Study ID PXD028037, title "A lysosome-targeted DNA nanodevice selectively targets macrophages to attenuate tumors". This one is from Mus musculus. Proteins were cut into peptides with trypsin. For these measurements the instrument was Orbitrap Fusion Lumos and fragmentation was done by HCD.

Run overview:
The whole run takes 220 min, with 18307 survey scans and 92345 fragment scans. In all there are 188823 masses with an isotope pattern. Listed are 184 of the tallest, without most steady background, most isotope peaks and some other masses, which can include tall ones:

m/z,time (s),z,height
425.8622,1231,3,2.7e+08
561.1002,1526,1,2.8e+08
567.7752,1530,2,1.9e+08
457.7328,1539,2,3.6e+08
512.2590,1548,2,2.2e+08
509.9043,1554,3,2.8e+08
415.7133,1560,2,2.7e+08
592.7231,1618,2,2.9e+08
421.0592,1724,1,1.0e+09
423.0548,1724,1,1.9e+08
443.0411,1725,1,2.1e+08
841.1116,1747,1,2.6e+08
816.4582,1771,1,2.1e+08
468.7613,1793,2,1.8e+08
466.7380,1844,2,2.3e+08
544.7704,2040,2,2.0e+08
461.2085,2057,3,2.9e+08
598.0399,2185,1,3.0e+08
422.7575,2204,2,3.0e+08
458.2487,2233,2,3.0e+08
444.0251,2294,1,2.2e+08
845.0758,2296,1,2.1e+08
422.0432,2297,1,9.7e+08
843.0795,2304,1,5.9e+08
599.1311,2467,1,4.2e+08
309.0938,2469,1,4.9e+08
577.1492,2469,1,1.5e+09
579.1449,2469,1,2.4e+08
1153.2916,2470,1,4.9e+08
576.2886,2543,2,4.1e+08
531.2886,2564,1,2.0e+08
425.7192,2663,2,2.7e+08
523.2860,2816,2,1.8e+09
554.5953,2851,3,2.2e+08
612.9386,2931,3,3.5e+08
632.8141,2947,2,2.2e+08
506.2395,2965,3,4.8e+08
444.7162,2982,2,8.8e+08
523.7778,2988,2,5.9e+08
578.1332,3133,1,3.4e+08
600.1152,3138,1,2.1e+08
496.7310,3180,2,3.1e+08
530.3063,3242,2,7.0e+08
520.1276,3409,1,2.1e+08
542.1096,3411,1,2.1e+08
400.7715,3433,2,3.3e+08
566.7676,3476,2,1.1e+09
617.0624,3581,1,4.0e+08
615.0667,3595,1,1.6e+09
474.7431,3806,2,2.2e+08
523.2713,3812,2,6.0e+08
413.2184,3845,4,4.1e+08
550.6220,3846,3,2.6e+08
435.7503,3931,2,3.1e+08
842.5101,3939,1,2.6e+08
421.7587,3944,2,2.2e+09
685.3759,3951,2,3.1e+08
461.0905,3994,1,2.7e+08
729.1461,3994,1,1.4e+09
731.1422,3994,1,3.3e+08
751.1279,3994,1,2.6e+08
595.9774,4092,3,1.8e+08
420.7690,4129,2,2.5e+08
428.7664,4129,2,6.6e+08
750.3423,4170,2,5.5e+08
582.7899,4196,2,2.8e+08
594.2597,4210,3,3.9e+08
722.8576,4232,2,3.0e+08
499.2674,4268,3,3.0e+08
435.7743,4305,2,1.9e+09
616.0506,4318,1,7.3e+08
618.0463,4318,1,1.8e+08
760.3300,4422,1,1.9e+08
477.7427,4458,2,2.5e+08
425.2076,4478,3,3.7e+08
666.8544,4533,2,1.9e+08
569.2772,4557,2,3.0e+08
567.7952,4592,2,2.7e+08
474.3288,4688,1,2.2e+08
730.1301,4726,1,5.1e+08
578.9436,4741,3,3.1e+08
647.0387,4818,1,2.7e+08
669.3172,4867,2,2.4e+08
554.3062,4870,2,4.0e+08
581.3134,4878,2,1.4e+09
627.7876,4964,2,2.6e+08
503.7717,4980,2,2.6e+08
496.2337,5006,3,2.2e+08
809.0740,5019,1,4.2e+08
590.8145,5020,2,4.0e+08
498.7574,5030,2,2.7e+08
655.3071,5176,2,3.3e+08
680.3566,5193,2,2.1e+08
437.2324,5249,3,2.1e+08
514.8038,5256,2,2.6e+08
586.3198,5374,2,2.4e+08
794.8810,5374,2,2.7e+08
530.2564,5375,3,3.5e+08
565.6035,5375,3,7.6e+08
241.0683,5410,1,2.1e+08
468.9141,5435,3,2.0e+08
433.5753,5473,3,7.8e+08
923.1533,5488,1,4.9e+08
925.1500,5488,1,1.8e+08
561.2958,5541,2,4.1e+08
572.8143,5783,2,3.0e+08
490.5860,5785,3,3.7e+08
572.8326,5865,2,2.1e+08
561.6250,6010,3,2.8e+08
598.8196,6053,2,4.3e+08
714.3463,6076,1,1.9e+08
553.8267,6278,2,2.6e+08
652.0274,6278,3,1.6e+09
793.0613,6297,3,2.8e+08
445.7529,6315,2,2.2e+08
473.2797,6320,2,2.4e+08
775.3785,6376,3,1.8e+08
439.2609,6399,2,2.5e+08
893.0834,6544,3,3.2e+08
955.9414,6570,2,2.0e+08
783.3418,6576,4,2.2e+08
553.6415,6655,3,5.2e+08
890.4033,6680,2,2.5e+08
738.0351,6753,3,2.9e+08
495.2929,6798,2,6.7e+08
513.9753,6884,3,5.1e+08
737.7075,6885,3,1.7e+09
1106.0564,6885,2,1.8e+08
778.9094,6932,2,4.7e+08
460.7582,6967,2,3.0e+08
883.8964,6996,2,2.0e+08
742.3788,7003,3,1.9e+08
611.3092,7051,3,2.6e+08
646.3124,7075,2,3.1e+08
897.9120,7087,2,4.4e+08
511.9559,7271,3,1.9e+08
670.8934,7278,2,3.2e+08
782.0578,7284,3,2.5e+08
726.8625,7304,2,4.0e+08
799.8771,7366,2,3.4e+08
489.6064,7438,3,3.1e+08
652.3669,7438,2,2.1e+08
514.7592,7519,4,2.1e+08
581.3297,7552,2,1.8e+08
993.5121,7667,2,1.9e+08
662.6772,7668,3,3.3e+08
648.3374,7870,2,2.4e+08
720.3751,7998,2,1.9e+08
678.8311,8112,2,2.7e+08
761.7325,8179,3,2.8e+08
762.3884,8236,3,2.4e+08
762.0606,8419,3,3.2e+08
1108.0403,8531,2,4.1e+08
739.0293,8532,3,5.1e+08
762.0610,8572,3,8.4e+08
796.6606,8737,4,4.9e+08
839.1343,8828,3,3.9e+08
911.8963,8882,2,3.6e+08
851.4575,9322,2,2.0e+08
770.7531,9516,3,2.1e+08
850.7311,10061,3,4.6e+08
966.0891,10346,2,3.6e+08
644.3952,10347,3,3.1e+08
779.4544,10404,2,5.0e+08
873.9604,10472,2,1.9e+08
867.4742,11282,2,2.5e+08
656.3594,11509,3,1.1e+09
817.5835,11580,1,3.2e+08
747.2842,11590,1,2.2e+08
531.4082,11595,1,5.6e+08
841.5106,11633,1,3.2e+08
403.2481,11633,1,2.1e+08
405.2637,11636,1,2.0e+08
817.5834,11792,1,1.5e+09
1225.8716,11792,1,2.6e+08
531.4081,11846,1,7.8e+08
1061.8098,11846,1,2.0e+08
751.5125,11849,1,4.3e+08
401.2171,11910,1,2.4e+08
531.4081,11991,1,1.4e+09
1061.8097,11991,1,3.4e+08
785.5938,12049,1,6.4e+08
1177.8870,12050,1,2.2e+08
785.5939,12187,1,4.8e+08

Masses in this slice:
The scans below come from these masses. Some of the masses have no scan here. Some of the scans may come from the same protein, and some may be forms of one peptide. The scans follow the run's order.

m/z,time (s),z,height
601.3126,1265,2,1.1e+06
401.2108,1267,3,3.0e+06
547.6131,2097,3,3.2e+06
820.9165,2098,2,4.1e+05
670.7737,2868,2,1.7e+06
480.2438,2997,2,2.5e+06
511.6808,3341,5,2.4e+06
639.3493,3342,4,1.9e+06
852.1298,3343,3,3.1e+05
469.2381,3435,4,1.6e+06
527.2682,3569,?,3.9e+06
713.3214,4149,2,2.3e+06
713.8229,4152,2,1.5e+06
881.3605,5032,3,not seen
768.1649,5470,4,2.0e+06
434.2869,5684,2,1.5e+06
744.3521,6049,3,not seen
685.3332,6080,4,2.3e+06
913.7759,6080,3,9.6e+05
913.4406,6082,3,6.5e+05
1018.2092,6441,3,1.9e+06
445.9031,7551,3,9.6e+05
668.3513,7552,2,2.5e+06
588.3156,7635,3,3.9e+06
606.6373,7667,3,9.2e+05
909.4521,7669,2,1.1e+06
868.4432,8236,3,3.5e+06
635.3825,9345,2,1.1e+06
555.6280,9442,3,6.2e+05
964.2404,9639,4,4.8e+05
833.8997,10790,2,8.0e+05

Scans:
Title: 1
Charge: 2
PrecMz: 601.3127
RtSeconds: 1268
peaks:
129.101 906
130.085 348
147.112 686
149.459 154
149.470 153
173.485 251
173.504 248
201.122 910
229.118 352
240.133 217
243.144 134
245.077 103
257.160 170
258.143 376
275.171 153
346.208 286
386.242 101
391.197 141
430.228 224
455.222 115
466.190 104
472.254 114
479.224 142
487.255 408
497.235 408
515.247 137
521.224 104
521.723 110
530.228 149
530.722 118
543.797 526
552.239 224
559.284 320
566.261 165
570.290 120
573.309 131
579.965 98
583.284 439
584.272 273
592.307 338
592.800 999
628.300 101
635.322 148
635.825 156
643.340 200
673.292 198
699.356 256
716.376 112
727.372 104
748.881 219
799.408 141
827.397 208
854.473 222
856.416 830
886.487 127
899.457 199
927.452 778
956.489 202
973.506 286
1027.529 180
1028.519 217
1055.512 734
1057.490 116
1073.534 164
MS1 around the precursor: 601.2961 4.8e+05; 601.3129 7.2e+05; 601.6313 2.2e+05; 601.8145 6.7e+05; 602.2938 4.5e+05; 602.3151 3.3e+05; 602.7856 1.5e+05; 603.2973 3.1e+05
Fragment matches: 129.101 = y1-H2O, 130.085 = y1-NH3, 147.112 = y1, 201.122 = a2, 229.118 = b2, 257.160 = y2-H2O, 258.143 = y2-NH3, 275.171 = y2, 346.208 = y3, 455.222 = b9-H2O^2, 487.255 = y9^2, 497.235 = int PAEAQ, 543.797 = y10^2, 559.284 = b5, 592.307 = precursor-H2O^2, 592.800 = precursor-NH3^2, 643.340 = y6, 727.372 = b7, 856.416 = b8, 899.457 = a9, 927.452 = b9, 973.506 = y9, 1055.512 = b10
Leading candidate: DLSSRPAEAQK 0.99
Protein: Phostensin (Ppp1r18, Q8BQ30)

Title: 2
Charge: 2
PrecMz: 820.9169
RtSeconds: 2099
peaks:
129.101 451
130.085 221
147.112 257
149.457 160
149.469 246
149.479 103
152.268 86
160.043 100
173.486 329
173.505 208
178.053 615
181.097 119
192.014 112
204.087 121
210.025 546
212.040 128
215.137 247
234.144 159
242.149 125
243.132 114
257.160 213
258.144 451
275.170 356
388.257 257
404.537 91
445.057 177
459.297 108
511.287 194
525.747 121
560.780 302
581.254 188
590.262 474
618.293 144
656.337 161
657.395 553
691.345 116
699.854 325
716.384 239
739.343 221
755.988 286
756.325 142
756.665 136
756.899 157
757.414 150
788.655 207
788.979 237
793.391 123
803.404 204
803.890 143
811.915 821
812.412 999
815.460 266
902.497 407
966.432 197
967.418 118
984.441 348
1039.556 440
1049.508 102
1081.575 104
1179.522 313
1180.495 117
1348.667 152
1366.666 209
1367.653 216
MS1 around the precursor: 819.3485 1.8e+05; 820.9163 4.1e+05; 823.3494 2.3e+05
Fragment matches: 129.101 = y1-H2O, 130.085 = y1-NH3, 147.112 = y1, 215.137 = a2, 242.149 = int LQ, 243.132 = b2, 257.160 = y2-H2O, 258.144 = y2-NH3, 275.170 = y2, 388.257 = y3, 459.297 = y4, 511.287 = int PTALQ, 618.293 = b13-H2O^2, 656.337 = y13^2, 657.395 = y6, 691.345 = y14-NH3^2, 699.854 = y14^2, 739.343 = b7, 811.915 = precursor-H2O^2, 812.412 = precursor-NH3^2, 815.460 = y8, 902.497 = y9, 966.432 = b10-H2O, 967.418 = b10-NH3, 984.441 = b10, 1039.556 = y10, 1366.666 = b14
Leading candidate: ELSSGQHSGTPTALQK 0.99
Protein: Isoform 4 of cAMP-dependent protein kinase catalytic subunit beta (Prkacb, P68181-4)

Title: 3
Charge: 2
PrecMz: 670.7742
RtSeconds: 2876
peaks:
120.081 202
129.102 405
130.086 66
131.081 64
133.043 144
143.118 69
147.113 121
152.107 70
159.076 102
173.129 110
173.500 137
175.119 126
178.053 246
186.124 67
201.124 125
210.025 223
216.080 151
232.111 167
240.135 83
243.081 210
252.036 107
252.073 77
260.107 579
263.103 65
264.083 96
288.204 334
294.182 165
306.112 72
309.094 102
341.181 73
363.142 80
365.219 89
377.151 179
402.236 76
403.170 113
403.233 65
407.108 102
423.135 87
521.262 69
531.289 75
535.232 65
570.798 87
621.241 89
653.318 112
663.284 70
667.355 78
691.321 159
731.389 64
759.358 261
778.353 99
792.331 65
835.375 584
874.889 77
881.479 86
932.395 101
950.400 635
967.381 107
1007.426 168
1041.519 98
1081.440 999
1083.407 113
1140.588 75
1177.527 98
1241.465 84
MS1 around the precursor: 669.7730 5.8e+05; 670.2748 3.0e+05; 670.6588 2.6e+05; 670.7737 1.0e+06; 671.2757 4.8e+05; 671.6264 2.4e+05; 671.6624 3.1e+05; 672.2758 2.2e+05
Fragment matches: 133.043 = imm(C(cam)), 175.119 = y1, 232.111 = a2, 260.107 = b2, 288.204 = y2, 403.233 = y3, 407.108 = int C(cam)MD, 531.289 = y4, 621.241 = y10^2, 691.321 = y5, 778.353 = y6, 835.375 = y7, 932.395 = y8-H2O, 950.400 = y8, 1081.440 = y9, 1241.465 = y10
Leading candidate: VC(cam)MDGSC(cam)QDLR 0.99
Protein: Disintegrin and metalloproteinase domain-containing protein 8 (Adam8, Q05910)
Another precursor seems to contribute: FDC(cam)APDKGISQEQC(cam)EAR [z=3] - 263.103 = b2, 423.135 = b3, 535.232 = y4, 663.284 = y5, 792.331 = y6, 1007.426 = y8, 1177.527 = y10

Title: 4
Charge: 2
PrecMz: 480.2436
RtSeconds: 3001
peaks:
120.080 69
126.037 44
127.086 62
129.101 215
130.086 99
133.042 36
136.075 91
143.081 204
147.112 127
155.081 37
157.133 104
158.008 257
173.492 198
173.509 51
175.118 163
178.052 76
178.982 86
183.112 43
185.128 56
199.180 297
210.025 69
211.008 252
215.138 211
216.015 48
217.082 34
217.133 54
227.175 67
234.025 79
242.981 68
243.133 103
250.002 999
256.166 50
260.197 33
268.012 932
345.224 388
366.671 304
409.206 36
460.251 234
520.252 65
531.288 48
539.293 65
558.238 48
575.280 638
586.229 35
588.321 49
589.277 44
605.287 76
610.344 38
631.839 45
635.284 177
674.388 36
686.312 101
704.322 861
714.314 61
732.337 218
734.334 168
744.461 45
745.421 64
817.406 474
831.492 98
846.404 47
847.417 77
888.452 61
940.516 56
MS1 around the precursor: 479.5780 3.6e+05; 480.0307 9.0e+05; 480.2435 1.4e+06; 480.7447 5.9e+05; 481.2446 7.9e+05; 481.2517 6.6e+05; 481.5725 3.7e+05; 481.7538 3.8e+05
Fragment matches: 143.081 = b2, 175.118 = y1, 256.166 = b3, 345.224 = y3, 409.206 = y7^2, 460.251 = y4, 575.280 = y5, 686.312 = y6-H2O, 704.322 = y6, 817.406 = y7, 888.452 = y8
Leading candidate: AALEDDGLR 0.99
Protein: Isoform 4 of cAMP-dependent protein kinase catalytic subunit beta (Prkacb, P68181-4)

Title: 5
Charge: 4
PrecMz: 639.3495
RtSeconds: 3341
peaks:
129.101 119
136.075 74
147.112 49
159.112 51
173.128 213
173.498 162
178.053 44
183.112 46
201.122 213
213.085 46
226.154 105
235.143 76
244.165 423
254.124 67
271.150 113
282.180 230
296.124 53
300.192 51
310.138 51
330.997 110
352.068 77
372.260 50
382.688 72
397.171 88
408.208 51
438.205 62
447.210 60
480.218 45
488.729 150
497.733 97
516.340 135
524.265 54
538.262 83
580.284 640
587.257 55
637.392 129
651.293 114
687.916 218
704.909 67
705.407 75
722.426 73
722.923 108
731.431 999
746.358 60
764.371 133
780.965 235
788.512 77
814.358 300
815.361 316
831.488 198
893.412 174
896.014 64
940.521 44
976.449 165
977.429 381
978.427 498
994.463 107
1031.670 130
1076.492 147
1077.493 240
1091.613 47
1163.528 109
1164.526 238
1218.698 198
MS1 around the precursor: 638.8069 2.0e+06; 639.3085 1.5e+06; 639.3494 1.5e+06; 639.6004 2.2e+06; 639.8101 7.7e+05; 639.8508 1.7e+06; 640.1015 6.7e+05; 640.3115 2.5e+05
Fragment matches: 129.101 = y1-H2O, 147.112 = y1, 213.085 = int PD, 226.154 = y2-H2O, 244.165 = y2, 254.124 = b2-NH3, 271.150 = b2, 310.138 = int PPD, 372.260 = y3, 382.688 = b7^2, 397.171 = int PDPS, 438.205 = b8-H2O^2, 447.210 = b8^2, 488.729 = b9-H2O^2, 497.733 = b9^2, 516.340 = y9^2, 538.262 = b10-H2O^2, 580.284 = b5, 637.392 = y11^2, 687.916 = y12^2, 722.426 = y13-H2O^2, 722.923 = y13-NH3^2, 731.431 = y13^2, 746.358 = b7-H2O, 764.371 = b7, 780.965 = y14^2, 831.488 = y15^2, 893.412 = b8, 896.014 = y16^2, 976.449 = b9-H2O, 977.429 = b9-NH3, 994.463 = b9, 1031.670 = y9, 1076.492 = b10-NH3, 1163.528 = b11-NH3
Leading candidate: NRPPDPSETVSTNQPPRPIVKPK 0.99
Protein: Disintegrin and metalloproteinase domain-containing protein 8 (Adam8, Q05910)
Another precursor seems to contribute: ISVYYNESSSK [z=2] - 201.122 = b2, 300.192 = b3, 408.208 = y4, 651.293 = y6, 814.358 = y7

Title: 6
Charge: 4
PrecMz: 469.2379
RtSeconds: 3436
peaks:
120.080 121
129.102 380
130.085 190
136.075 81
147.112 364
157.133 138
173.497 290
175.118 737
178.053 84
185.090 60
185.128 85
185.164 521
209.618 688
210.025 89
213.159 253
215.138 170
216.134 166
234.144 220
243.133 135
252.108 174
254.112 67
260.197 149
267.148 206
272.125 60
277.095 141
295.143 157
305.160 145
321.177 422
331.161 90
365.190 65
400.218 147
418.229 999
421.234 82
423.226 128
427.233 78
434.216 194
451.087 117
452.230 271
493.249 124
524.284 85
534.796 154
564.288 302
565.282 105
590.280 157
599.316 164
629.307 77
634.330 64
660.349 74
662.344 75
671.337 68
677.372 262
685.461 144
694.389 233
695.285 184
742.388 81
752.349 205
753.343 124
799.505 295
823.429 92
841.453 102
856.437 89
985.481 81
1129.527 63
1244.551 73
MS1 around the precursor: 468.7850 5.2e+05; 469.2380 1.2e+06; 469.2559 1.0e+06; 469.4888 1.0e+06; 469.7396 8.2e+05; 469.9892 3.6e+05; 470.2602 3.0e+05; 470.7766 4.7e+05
Fragment matches: 120.080 = imm(F), 129.102 = y1-H2O, 130.085 = y1-NH3, 147.112 = y1, 185.090 = int PS, 185.164 = a2, 209.618 = y4^2, 213.159 = b2, 216.134 = y2-H2O, 234.144 = y2, 254.112 = int PSS-H2O, 272.125 = int PSS, 321.177 = y3, 400.218 = y4-H2O, 418.229 = y4, 421.234 = b7^2, 534.796 = b9^2, 590.280 = y6, 599.316 = b10^2, 662.344 = b12-H2O^2, 671.337 = b12^2, 841.453 = b7
Leading candidate: VLSKEFHLNESGDPSSK 0.99
Protein: Protein SET (Set, Q9EQU5)
Another precursor seems to contribute: HNIQALLK [z=2] - 252.108 = b2, 260.197 = y2, 365.190 = b3, 493.249 = b4, 564.288 = b5, 677.372 = b6, 685.461 = y6, 799.505 = y7

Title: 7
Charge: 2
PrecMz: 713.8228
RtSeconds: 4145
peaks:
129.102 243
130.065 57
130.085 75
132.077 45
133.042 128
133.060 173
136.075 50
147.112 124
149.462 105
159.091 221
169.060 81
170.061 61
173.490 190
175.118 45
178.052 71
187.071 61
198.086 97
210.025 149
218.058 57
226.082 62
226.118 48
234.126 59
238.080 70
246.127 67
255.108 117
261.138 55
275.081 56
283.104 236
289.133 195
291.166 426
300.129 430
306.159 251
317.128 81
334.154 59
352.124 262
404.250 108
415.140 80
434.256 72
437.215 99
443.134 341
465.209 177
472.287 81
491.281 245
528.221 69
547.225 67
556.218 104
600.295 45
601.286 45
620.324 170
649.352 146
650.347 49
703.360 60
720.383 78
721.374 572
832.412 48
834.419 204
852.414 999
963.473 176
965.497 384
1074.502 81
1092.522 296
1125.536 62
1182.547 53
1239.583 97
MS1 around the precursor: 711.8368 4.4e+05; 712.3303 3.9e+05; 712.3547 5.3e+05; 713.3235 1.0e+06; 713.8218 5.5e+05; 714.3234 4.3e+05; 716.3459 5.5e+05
Fragment matches: 129.102 = y1-H2O, 130.085 = y1-NH3, 133.042 = imm(C(cam)), 147.112 = y1, 169.060 = b2-H2O, 187.071 = b2, 218.058 = int GC(cam), 226.082 = b3-H2O, 275.081 = int GGC(cam), 283.104 = b4-H2O, 291.166 = y3, 404.250 = y4, 443.134 = b5-H2O, 491.281 = y5, 556.218 = b6-H2O, 620.324 = y6, 703.360 = y7-H2O, 721.374 = y7, 852.414 = y8, 965.497 = y9, 1125.536 = y10, 1182.547 = y11, 1239.583 = y12
Leading candidate: EGGGC(cam)IMTESIGSK isolated at M+1 0.99
Protein: Disintegrin and metalloproteinase domain-containing protein 8 (Adam8, Q05910)

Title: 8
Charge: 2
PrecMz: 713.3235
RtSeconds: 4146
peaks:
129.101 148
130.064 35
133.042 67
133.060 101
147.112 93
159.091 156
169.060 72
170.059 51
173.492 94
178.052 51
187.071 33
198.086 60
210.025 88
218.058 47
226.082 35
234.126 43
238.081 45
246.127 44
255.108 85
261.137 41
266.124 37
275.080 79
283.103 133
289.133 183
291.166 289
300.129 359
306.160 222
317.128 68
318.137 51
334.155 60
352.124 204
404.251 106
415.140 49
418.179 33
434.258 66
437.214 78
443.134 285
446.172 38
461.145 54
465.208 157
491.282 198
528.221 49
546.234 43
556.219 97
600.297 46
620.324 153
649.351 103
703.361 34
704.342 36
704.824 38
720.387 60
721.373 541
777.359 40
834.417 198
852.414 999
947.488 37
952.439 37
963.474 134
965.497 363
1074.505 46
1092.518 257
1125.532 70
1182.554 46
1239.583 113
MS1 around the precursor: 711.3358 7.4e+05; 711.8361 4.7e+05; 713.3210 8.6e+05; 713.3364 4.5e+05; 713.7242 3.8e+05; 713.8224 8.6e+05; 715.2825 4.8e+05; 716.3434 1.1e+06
Fragment matches: 129.101 = y1-H2O, 133.042 = imm(C(cam)), 147.112 = y1, 169.060 = b2-H2O, 187.071 = b2, 218.058 = int GC(cam), 226.082 = b3-H2O, 275.080 = int GGC(cam), 283.103 = b4-H2O, 291.166 = y3, 404.251 = y4, 443.134 = b5-H2O, 461.145 = b5, 491.282 = y5, 556.219 = b6-H2O, 620.324 = y6, 703.361 = y7-H2O, 704.342 = y7-NH3, 721.373 = y7, 852.414 = y8, 947.488 = y9-H2O, 965.497 = y9, 1125.532 = y10, 1182.554 = y11, 1239.583 = y12
Leading candidate: EGGGC(cam)IMTESIGSK 0.99
Protein: Disintegrin and metalloproteinase domain-containing protein 8 (Adam8, Q05910)
Another precursor seems to contribute: WFEENASQSTVK [z=2] - 334.155 = b2, 434.258 = y4, 649.351 = y6, 720.387 = y7, 963.474 = y9, 1092.518 = y10

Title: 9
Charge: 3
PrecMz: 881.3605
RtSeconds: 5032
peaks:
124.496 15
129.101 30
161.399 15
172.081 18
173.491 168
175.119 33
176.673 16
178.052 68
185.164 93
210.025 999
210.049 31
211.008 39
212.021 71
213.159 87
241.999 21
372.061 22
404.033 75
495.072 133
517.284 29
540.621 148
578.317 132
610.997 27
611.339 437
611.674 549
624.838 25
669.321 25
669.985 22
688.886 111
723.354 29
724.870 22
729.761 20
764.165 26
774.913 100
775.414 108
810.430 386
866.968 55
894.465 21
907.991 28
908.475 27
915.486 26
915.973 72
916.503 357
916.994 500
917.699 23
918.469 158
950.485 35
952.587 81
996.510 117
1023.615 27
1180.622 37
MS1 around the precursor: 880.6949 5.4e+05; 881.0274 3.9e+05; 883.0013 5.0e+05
Fragment matches: -
Leading candidate: no peptide assigned

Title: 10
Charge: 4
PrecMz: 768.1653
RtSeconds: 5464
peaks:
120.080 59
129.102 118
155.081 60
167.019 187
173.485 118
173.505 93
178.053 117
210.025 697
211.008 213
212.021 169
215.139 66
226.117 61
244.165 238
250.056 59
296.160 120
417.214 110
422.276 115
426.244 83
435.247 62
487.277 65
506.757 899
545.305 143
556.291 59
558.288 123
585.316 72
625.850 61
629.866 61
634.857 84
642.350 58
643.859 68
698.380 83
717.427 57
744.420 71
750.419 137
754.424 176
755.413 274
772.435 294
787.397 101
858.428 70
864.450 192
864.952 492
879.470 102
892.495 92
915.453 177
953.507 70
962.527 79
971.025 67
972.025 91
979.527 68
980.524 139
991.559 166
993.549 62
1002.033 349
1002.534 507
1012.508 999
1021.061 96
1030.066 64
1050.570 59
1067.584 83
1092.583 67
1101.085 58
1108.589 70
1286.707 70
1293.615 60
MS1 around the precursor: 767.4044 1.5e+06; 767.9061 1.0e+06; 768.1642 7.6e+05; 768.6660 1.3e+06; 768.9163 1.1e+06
Fragment matches: 120.080 = imm(F), 129.102 = y1-H2O, 155.081 = int PG, 226.117 = int PGA, 244.165 = y2, 296.160 = int PPT, 417.214 = int PTFA, 422.276 = int PPVK, 426.244 = b8-H2O^2, 435.247 = b8^2, 506.757 = y11^2, 556.291 = y12^2, 558.288 = y6, 754.424 = b7-H2O, 755.413 = b7-NH3, 772.435 = b7, 787.397 = y8, 858.428 = y9, 892.495 = b18-NH3^2, 915.453 = y10, 953.507 = y21^2, 971.025 = b20-H2O^2, 1002.033 = y22^2, 1002.534 = y22^2 isotope, 1012.508 = y11, 1021.061 = b21-NH3^2, 1050.570 = b10-NH3, 1067.584 = b10, 1101.085 = y24^2
Leading candidate: QVKPTFAPPTPPVKPGTGGTVPGATQGAGEPK 0.90
Protein: Disintegrin and metalloproteinase domain-containing protein 8 (Adam8, Q05910)

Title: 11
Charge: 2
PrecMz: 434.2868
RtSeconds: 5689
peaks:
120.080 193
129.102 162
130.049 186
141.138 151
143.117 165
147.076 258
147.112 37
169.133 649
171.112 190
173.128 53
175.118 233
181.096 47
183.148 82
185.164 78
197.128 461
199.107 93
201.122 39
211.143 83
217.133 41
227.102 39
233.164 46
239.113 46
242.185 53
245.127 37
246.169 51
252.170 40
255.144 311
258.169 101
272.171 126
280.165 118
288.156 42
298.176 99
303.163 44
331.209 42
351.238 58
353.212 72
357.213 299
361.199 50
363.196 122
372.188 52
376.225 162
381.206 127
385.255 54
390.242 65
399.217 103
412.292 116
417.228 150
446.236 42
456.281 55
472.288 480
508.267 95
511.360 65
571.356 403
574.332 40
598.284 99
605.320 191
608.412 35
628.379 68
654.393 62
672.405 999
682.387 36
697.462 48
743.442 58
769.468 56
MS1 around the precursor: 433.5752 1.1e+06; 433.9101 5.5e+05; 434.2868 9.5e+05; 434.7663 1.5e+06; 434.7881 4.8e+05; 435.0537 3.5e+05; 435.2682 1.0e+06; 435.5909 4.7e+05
Fragment matches: 130.049 = y1-NH3, 143.117 = a2, 147.076 = y1, 171.112 = b2, 357.213 = y3, 412.292 = b4, 456.281 = y4, 511.360 = b5, 608.412 = b6, 697.462 = y6
Leading candidate: VALKVPIQ 0.95
Protein: Disintegrin and metalloproteinase domain-containing protein 8 (Adam8, Q05910)

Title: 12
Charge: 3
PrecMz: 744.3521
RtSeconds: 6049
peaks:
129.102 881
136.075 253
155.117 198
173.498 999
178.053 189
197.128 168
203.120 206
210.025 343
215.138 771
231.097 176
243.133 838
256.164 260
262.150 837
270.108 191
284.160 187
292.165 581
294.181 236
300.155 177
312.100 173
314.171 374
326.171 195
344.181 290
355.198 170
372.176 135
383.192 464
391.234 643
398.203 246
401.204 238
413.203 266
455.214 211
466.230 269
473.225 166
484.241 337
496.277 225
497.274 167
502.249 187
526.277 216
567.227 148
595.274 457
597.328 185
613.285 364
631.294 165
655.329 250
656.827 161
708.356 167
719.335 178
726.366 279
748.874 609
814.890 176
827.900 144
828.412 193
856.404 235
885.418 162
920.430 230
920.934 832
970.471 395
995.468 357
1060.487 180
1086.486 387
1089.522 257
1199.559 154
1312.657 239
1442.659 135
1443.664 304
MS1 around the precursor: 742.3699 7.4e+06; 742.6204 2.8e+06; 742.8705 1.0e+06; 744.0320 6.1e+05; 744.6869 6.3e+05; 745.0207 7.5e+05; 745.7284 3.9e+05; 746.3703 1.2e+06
Fragment matches: 129.102 = y1-H2O, 312.100 = b3, 567.227 = b6, 748.874 = y17^2, 1089.522 = y13
Leading candidate: C(pyrocam)APPASPAPPVNPATADAAGSGSGK 0.35; another sequence or form 0.65
Protein: Phostensin (Ppp1r18, Q8BQ30), if the peptide is right

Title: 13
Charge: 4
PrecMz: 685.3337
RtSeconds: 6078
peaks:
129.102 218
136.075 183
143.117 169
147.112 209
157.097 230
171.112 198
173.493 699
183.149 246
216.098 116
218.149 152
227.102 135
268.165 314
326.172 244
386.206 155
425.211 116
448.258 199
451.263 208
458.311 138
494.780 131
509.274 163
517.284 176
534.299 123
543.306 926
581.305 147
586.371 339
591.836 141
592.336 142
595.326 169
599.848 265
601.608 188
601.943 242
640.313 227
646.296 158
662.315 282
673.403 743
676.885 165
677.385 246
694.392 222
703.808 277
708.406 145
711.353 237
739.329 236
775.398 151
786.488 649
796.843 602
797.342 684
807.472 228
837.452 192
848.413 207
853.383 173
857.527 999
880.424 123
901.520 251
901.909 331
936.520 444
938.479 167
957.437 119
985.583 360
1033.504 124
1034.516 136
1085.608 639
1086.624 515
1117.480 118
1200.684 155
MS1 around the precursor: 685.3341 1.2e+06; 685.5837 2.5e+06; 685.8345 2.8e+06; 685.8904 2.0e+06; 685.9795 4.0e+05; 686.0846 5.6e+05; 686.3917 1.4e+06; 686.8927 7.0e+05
Fragment matches: 129.102 = a2, 136.075 = imm(Y), 147.112 = y1, 157.097 = b2, 218.149 = y2, 326.172 = int PLD, 509.274 = y4, 517.284 = b10^2, 581.305 = b6, 601.608 = y16^3, 601.943 = y16^3 isotope, 640.313 = y5, 646.296 = y11^2, 694.392 = b7, 703.808 = y12^2, 711.353 = y6, 739.329 = y13^2, 796.843 = y14^2, 797.342 = y14^2 isotope, 807.472 = b8, 848.413 = y7, 853.383 = y15^2, 880.424 = y24^3, 901.909 = y16^2, 936.520 = b9, 957.437 = y17-H2O^2, 1033.504 = y9, 1034.516 = y9 isotope
Leading candidate: VGSTVHLIEPLDADEEGQHAMYQAK 0.99
Protein: Disintegrin and metalloproteinase domain-containing protein 8 (Adam8, Q05910)
Another precursor seems to contribute: AVNTQALSGAGILR [z=2] - 171.112 = b2, 386.206 = b4, 458.311 = y4, 586.371 = y6, 673.403 = y7, 786.488 = y8, 857.527 = y9, 985.583 = y10

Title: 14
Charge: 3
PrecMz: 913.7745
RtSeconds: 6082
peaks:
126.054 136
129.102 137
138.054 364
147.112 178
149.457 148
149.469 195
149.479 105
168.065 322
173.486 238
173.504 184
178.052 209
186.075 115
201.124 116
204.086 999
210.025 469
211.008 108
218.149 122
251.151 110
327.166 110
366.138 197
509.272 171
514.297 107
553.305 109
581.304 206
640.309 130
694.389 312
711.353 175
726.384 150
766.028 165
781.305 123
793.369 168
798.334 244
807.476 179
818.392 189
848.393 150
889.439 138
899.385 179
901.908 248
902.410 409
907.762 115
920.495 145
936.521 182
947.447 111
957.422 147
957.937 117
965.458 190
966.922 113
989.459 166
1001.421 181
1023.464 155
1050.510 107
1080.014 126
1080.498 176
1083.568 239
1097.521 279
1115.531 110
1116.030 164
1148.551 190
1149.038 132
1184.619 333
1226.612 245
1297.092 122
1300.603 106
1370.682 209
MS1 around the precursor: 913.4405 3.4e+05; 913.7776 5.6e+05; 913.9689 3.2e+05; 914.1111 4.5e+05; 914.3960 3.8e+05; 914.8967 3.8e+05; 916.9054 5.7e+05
Fragment matches: 129.102 = a2, 147.112 = y1, 201.124 = y2-NH3, 218.149 = y2, 327.166 = b4-H2O, 509.272 = y4, 553.305 = a6, 581.304 = b6, 640.309 = y5, 694.389 = b7, 711.353 = y6, 807.476 = b8, 848.393 = y7, 901.908 = y16^2, 902.410 = y16^2 isotope, 907.762 = precursor-NH3^3, 936.521 = b9, 957.422 = y17-H2O^2, 1115.531 = b21^2, 1116.030 = b21^2 isotope
Leading candidate: VGSTVHLIEPLDADEEGQHAMYQAK isolated at M+1 0.50; VGSTVHLIEPLDADEEGQ(deam)HAMYQAK 0.35
The 1 Da shift has two readings: isotope or deamidation.
Protein: Disintegrin and metalloproteinase domain-containing protein 8 (Adam8, Q05910)

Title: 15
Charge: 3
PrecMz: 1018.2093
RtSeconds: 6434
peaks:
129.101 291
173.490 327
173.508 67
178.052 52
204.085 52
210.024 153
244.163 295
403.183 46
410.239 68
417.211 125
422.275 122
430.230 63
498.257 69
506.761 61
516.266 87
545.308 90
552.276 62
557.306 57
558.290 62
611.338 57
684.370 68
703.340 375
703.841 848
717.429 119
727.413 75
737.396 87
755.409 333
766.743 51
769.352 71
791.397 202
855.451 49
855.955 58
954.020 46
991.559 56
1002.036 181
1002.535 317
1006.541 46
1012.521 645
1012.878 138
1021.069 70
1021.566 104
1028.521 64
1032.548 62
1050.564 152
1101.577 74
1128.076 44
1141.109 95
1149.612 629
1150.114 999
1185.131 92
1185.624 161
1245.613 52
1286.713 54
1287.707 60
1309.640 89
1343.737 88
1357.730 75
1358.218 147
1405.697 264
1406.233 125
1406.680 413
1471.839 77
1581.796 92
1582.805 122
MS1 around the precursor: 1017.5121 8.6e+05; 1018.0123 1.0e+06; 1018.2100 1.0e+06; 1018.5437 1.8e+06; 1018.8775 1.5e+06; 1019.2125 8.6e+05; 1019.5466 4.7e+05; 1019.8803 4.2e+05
Relative to scan 10, this peptide measures about 17.03 Da lighter. The peaks in common include that scan's y2, y6, y11, y11^2 and y22^2. Shifted by that mass: that scan's b7 to 755.409, b10 to 1050.564.
Fragment matches: 244.163 = y2, 422.275 = int PPVK, 430.230 = y4, 506.761 = y11^2, 558.290 = y6, 684.370 = b6, 727.413 = b14-H2O^2, 737.396 = b7-H2O, 755.409 = b7, 791.397 = y18^2, 855.451 = y19^2, 855.955 = y19^2 isotope, 1002.036 = y22^2, 1002.535 = y22^2 isotope, 1012.521 = y11, 1021.069 = b21^2, 1021.566 = b21^2 isotope, 1032.548 = b10-H2O, 1050.564 = b10, 1141.109 = y25-NH3^2, 1149.612 = y25^2, 1150.114 = y25^2 isotope, 1185.131 = y26^2, 1185.624 = y26^2 isotope, 1309.640 = y15-NH3, 1343.737 = b13, 1357.730 = y29^2, 1471.839 = b14, 1581.796 = y18, 1582.805 = y18 isotope
Leading candidate: (pyro)-QVKPTFAPPTPPVKPGTGGTVPGATQGAGEPK 0.90
Protein: Disintegrin and metalloproteinase domain-containing protein 8 (Adam8, Q05910)

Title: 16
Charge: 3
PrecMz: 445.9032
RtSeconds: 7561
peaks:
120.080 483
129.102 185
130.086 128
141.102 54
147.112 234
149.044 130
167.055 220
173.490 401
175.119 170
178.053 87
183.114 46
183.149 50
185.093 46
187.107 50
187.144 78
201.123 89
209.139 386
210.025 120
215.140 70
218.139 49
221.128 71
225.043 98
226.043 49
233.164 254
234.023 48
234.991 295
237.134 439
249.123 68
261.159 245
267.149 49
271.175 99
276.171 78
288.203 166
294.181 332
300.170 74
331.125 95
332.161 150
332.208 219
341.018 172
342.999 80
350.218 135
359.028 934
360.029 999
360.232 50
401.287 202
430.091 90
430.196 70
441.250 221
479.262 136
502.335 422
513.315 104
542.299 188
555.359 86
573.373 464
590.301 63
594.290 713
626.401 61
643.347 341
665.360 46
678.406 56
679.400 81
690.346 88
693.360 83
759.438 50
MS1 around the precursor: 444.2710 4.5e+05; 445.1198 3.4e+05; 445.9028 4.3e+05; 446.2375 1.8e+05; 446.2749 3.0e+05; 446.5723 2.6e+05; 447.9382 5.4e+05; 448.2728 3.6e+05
Fragment matches: 120.080 = imm(F), 129.102 = y1-H2O, 130.086 = y1-NH3, 147.112 = y1, 209.139 = a2, 221.128 = y3^2, 237.134 = b2, 276.171 = y2-H2O, 294.181 = y2, 332.208 = b3-H2O, 350.218 = b3, 441.250 = y3, 479.262 = b4, 542.299 = y4, 594.290 = b5, 643.347 = y5, 665.360 = a6, 693.360 = b6
Leading candidate: HVLEDVTTFFK 0.99
Protein: COMM domain-containing protein 8 (Commd8, Q9CZG3)

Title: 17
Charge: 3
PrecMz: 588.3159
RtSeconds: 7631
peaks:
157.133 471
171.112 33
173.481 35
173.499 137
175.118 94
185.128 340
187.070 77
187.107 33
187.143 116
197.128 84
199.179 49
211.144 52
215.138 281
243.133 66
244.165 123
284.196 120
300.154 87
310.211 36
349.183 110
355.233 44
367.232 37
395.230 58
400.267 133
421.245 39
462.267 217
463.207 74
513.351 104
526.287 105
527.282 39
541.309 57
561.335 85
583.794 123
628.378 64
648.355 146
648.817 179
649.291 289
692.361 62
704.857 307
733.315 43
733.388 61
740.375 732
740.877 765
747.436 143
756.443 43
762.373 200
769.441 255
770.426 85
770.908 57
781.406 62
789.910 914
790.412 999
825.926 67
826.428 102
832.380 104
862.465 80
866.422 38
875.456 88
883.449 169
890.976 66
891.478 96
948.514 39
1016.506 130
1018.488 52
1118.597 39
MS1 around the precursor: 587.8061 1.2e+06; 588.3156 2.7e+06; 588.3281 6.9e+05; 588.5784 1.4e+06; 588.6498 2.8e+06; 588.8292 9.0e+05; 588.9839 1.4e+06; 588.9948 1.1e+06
Fragment matches: 157.133 = a2, 171.112 = int VA, 175.118 = y1, 185.128 = b2, 187.070 = int AD, 187.107 = int VS, 284.196 = b3, 349.183 = y3, 355.233 = b4, 462.267 = y4, 561.335 = y5, 704.857 = y13^2, 733.388 = b7, 740.375 = y14^2, 740.877 = y14^2 isotope, 747.436 = y7, 781.406 = y15-NH3^2, 789.910 = y15^2, 790.412 = y15^2 isotope, 862.465 = y8, 1016.506 = b10
Leading candidate: AIVAIENPADVSVISSR + a sodium ion in place of a proton (+21.982 Da) (site open) 0.90
Protein: Small ribosomal subunit protein uS2 (Rpsa, P14206)

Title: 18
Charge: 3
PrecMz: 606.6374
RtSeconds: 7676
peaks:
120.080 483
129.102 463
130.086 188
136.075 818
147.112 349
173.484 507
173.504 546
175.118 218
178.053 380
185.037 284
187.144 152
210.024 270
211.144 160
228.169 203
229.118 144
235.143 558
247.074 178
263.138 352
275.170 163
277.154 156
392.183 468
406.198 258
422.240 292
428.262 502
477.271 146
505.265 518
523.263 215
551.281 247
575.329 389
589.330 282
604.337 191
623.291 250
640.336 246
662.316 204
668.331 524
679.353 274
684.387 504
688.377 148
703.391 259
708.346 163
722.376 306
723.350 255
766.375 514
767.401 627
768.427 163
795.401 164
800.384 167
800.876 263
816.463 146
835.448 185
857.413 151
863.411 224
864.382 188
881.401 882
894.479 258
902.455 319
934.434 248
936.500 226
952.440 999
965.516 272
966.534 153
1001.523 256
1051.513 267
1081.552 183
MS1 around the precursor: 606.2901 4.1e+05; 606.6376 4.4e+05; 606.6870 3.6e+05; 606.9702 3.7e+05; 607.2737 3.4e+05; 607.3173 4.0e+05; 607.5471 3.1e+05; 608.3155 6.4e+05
Fragment matches: 120.080 = imm(F), 129.102 = y1-H2O, 130.086 = y1-NH3, 136.075 = imm(Y), 147.112 = y1, 229.118 = int VE, 235.143 = a2, 263.138 = b2, 275.170 = y2, 277.154 = int LY, 392.183 = b3, 406.198 = int ELY, 422.240 = y3, 477.271 = a4, 505.265 = b4, 551.281 = y4, 640.336 = a5, 662.316 = y5-NH3, 668.331 = b5, 679.353 = y5, 766.375 = y6, 767.401 = b6, 864.382 = y7-NH3, 881.401 = y7, 934.434 = y8-H2O, 952.440 = y8, 1051.513 = y9
Leading candidate: YVELYVVADSQEFQK 0.99
Protein: Disintegrin and metalloproteinase domain-containing protein 8 (Adam8, Q05910)

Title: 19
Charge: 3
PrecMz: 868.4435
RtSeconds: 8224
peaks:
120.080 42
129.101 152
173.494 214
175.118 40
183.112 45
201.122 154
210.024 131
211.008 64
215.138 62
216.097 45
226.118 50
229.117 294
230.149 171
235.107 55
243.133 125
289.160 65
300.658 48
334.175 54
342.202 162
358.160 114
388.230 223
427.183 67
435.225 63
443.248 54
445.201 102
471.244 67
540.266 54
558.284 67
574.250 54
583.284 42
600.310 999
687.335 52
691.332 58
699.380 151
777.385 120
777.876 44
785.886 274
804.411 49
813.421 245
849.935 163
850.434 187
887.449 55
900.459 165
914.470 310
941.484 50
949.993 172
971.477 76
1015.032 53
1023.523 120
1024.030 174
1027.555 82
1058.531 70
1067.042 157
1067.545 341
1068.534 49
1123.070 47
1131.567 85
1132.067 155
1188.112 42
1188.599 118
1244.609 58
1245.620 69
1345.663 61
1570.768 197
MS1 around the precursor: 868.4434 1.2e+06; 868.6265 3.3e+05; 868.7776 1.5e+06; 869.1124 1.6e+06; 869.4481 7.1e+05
Fragment matches: 120.080 = imm(F), 175.118 = y1, 201.122 = a2, 215.138 = int LT, 216.097 = int TN, 226.118 = int PQ, 229.117 = b2, 230.149 = int TK, 235.107 = int SF, 243.133 = int LE, 289.160 = y2, 300.658 = y5^2, 334.175 = int SFV, 342.202 = b3, 358.160 = int DLE, 388.230 = y3, 435.225 = int SFVT, 443.248 = a4, 471.244 = b4, 540.266 = b5-H2O, 558.284 = b5, 583.284 = y5-NH3, 600.310 = y5, 687.335 = b6-H2O, 699.380 = y6, 777.385 = y14-NH3^2, 785.886 = y14^2, 804.411 = b7, 813.421 = y7, 849.935 = y15^2, 850.434 = y15^2 isotope, 887.449 = b8-H2O, 900.459 = y16^2, 914.470 = y8, 941.484 = y17-NH3^2, 949.993 = y17^2, 1023.523 = y18^2, 1024.030 = y18^2 isotope, 1027.555 = y9, 1058.531 = y19-NH3^2, 1067.042 = y19^2, 1067.545 = y19^2 isotope, 1131.567 = y20^2, 1132.067 = y20^2 isotope, 1188.112 = y21^2, 1244.609 = y11, 1245.620 = y22^2, 1345.663 = y12, 1570.768 = y14
Leading candidate: IDLESFVTKPQTGC(cam)LTNVPDVNR 0.99
Protein: Disintegrin and metalloproteinase domain-containing protein 8 (Adam8, Q05910)

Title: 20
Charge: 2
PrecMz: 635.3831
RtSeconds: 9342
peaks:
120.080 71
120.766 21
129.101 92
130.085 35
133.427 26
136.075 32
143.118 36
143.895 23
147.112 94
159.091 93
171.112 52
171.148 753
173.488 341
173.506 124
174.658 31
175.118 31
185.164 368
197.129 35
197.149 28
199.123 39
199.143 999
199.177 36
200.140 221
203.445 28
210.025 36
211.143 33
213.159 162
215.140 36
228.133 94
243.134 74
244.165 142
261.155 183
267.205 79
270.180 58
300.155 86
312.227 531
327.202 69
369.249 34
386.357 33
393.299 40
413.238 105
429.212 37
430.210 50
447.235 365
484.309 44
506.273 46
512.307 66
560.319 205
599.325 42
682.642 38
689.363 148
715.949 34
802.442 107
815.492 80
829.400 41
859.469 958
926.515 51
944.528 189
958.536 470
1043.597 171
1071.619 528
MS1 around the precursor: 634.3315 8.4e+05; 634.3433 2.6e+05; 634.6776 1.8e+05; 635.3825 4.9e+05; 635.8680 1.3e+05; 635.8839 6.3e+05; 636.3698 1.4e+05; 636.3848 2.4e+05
Fragment matches: 129.101 = y1-H2O, 130.085 = y1-NH3, 143.118 = int GL-CO, 147.112 = y1, 159.091 = imm(W), 171.112 = int GL, 171.148 = a2, 185.164 = int VL-CO, 199.143 = b2, 213.159 = int VL, 215.140 = int LE-CO, 243.134 = int LE, 261.155 = y2, 270.180 = int LVG, 300.155 = int GLE, 312.227 = b3, 369.249 = int VLVG, 413.238 = int GLEI, 429.212 = int EIW, 430.210 = y3-NH3, 447.235 = y3, 560.319 = y4, 689.363 = y5, 802.442 = y6, 859.469 = y7, 958.536 = y8, 1071.619 = y9
Leading candidate: VVLVGLEIWNK 0.99
Protein: Disintegrin and metalloproteinase domain-containing protein 8 (Adam8, Q05910)
Another precursor seems to contribute: NLVELAELELK [z=2] - 228.133 = b2, 327.202 = b3, 815.492 = y7, 944.528 = y8, 1043.597 = y9

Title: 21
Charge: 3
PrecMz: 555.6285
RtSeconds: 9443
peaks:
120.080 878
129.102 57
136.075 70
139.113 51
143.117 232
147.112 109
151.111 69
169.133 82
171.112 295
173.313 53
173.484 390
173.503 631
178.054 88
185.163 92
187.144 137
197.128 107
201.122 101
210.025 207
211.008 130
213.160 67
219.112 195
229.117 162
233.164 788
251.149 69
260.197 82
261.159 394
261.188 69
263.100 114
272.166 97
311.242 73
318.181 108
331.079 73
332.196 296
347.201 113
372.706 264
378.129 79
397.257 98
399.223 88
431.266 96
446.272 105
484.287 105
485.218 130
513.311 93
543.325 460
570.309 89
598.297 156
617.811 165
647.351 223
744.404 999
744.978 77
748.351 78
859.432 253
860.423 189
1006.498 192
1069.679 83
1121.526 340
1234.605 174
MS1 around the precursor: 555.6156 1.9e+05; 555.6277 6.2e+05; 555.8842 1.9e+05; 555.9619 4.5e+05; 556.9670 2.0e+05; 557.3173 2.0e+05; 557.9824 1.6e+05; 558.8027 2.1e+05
Fragment matches: 120.080 = imm(F), 129.102 = y1-H2O, 136.075 = imm(Y), 143.117 = int AV-CO, 147.112 = y1, 171.112 = int AV, 185.163 = int VL-CO, 201.122 = int LD-CO, 213.160 = int VL, 219.112 = int FA, 229.117 = int LD, 233.164 = a2, 251.149 = int HI, 260.197 = y2, 261.159 = b2, 263.100 = int DF, 318.181 = int FAV, 332.196 = b3, 372.706 = y6^2, 378.129 = int DFD, 397.257 = y3, 399.223 = int AVLD, 431.266 = b4, 484.287 = y4, 485.218 = int PYSH, 598.297 = int PYSHI, 617.811 = y10^2, 647.351 = y5, 744.404 = y6, 859.432 = y7, 1006.498 = y8, 1121.526 = y9, 1234.605 = y10
Leading candidate: LFAVLDFDPYSHIK 0.99
Protein: Sterile alpha motif domain-containing protein 9-like (Samd9l, Q69Z37)

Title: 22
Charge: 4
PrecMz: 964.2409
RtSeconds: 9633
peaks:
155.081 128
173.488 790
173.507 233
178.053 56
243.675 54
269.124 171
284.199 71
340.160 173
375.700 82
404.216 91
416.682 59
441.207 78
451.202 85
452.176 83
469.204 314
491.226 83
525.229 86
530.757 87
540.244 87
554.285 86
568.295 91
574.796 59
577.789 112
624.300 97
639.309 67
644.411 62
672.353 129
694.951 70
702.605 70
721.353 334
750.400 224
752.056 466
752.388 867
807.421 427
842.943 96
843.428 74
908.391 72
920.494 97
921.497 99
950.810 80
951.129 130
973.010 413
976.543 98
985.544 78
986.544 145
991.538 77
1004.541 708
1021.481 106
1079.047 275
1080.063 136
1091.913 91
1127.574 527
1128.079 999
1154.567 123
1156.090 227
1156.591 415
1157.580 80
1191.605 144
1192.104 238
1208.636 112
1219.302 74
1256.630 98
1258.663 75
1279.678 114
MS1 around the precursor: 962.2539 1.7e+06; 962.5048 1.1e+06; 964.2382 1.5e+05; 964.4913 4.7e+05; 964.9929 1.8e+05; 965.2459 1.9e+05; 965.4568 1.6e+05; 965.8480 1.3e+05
Fragment matches: 269.124 = int PGN, 284.199 = b3, 340.160 = int PGNA, 375.700 = y6^2, 404.216 = y7^2, 469.204 = int PGNAE, 525.229 = int PPGEGS, 540.244 = int PGNAEA, 554.285 = y4, 750.400 = y6, 752.056 = y21^3, 752.388 = y21^3 isotope, 807.421 = y7, 920.494 = y8, 921.497 = y8 isotope, 950.810 = y28^3, 973.010 = y18^2, 976.543 = a11, 986.544 = b11-H2O, 991.538 = y9, 1004.541 = b11, 1079.047 = y20^2, 1127.574 = y21^2, 1128.079 = y21^2 isotope, 1156.090 = y22^2, 1156.591 = y22^2 isotope, 1191.605 = y23^2, 1192.104 = y23^2 isotope
Leading candidate: LGLPPGEGSPVPGNAEAGPPDPDESAVLLEAIGPVHQNR 0.90
Protein: Phostensin (Ppp1r18, Q8BQ30)

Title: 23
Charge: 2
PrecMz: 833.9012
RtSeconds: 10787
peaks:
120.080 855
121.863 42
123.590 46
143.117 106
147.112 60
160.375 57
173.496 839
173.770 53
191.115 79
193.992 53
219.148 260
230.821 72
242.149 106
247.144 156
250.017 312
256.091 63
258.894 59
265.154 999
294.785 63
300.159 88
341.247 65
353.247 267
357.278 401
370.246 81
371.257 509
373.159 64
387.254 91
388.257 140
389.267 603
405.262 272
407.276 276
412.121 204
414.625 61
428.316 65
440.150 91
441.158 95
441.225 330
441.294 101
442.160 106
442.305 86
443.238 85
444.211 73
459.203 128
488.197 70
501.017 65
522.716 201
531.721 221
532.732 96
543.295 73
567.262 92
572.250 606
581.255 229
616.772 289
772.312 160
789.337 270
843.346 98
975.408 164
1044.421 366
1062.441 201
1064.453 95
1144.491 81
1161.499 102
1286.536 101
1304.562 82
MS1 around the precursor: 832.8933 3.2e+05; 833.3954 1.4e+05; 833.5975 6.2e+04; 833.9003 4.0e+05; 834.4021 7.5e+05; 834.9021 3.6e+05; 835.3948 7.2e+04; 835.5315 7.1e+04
Fragment matches: 120.080 = imm(F), 242.149 = int GIA, 247.144 = y2-H2O, 265.154 = y2, 459.203 = b5, 772.312 = b8-NH3, 789.337 = b8, 843.346 = b9-NH3, 975.408 = b10, 1044.421 = b11-H2O, 1062.441 = b11, 1144.491 = b12-NH3, 1161.499 = b12, 1286.536 = b14-NH3
Leading candidate: MGGNVC(cam)GIADSVAAVFV 0.90
Protein: Cathepsin O (Ctso, Q8BM88)

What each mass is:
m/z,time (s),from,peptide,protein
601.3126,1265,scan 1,DLSSRPAEAQK,Ppp1r18
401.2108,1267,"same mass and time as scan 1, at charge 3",DLSSRPAEAQK,Ppp1r18
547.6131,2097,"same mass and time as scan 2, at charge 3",ELSSGQHSGTPTALQK,Prkacb
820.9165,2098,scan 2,ELSSGQHSGTPTALQK,Prkacb
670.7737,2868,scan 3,VC(cam)MDGSC(cam)QDLR,Adam8
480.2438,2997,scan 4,AALEDDGLR,Prkacb
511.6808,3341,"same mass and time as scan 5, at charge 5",NRPPDPSETVSTNQPPRPIVKPK,Adam8
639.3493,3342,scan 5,NRPPDPSETVSTNQPPRPIVKPK,Adam8
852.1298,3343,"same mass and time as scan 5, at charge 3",NRPPDPSETVSTNQPPRPIVKPK,Adam8
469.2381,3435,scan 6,VLSKEFHLNESGDPSSK,Set
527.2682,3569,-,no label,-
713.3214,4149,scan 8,EGGGC(cam)IMTESIGSK,Adam8
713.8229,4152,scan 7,EGGGC(cam)IMTESIGSK isolated at M+1,Adam8
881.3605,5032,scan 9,no label,-
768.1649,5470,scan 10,QVKPTFAPPTPPVKPGTGGTVPGATQGAGEPK,Adam8
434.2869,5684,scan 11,VALKVPIQ,Adam8
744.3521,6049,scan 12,C(pyrocam)APPASPAPPVNPATADAAGSGSGK (only a guess),"Ppp1r18, if the peptide is right"
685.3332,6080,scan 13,VGSTVHLIEPLDADEEGQHAMYQAK,Adam8
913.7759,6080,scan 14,VGSTVHLIEPLDADEEGQHAMYQAK isolated at M+1 (uncertain),Adam8
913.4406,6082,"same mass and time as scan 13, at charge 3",VGSTVHLIEPLDADEEGQHAMYQAK,Adam8
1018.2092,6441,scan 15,(pyro)-QVKPTFAPPTPPVKPGTGGTVPGATQGAGEPK,Adam8
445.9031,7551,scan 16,HVLEDVTTFFK,Commd8
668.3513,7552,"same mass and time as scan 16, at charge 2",HVLEDVTTFFK,Commd8
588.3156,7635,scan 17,"AIVAIENPADVSVISSR, carrying a sodium ion in place of a proton (+21.982 Da) at an undetermined site",Rpsa
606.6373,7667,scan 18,YVELYVVADSQEFQK,Adam8
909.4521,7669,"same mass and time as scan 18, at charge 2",YVELYVVADSQEFQK,Adam8
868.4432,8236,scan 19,IDLESFVTKPQTGC(cam)LTNVPDVNR,Adam8
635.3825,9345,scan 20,VVLVGLEIWNK,Adam8
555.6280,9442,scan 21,LFAVLDFDPYSHIK,Samd9l
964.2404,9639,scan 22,LGLPPGEGSPVPGNAEAGPPDPDESAVLLEAIGPVHQNR,Ppp1r18
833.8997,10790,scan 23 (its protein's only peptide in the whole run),MGGNVC(cam)GIADSVAAVFV,Ctso (rests on one peptide)

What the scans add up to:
- Scans 1 and 22: 2 peptides of Phostensin (Ppp1r18, Q8BQ30). These scans cover residues 51-89 and 180-190 of its 594 residues. Scan 12 may belong here too.
- Scans 2 and 4: 2 peptides of Isoform 4 of cAMP-dependent protein kinase catalytic subunit beta (Prkacb, P68181-4). These scans cover residues 6-21 and 43-51 of its 398 residues.
- Scans 3, 5, 7, 8, 10, 11, 13, 14, 15, 18, 19 and 20: 9 peptides of Disintegrin and metalloproteinase domain-containing protein 8 (Adam8, Q05910). These scans cover residues 131-155, 197-211, 240-250, 353-366, 377-399, 598-608, 719-741 and 785-824 of its 826 residues.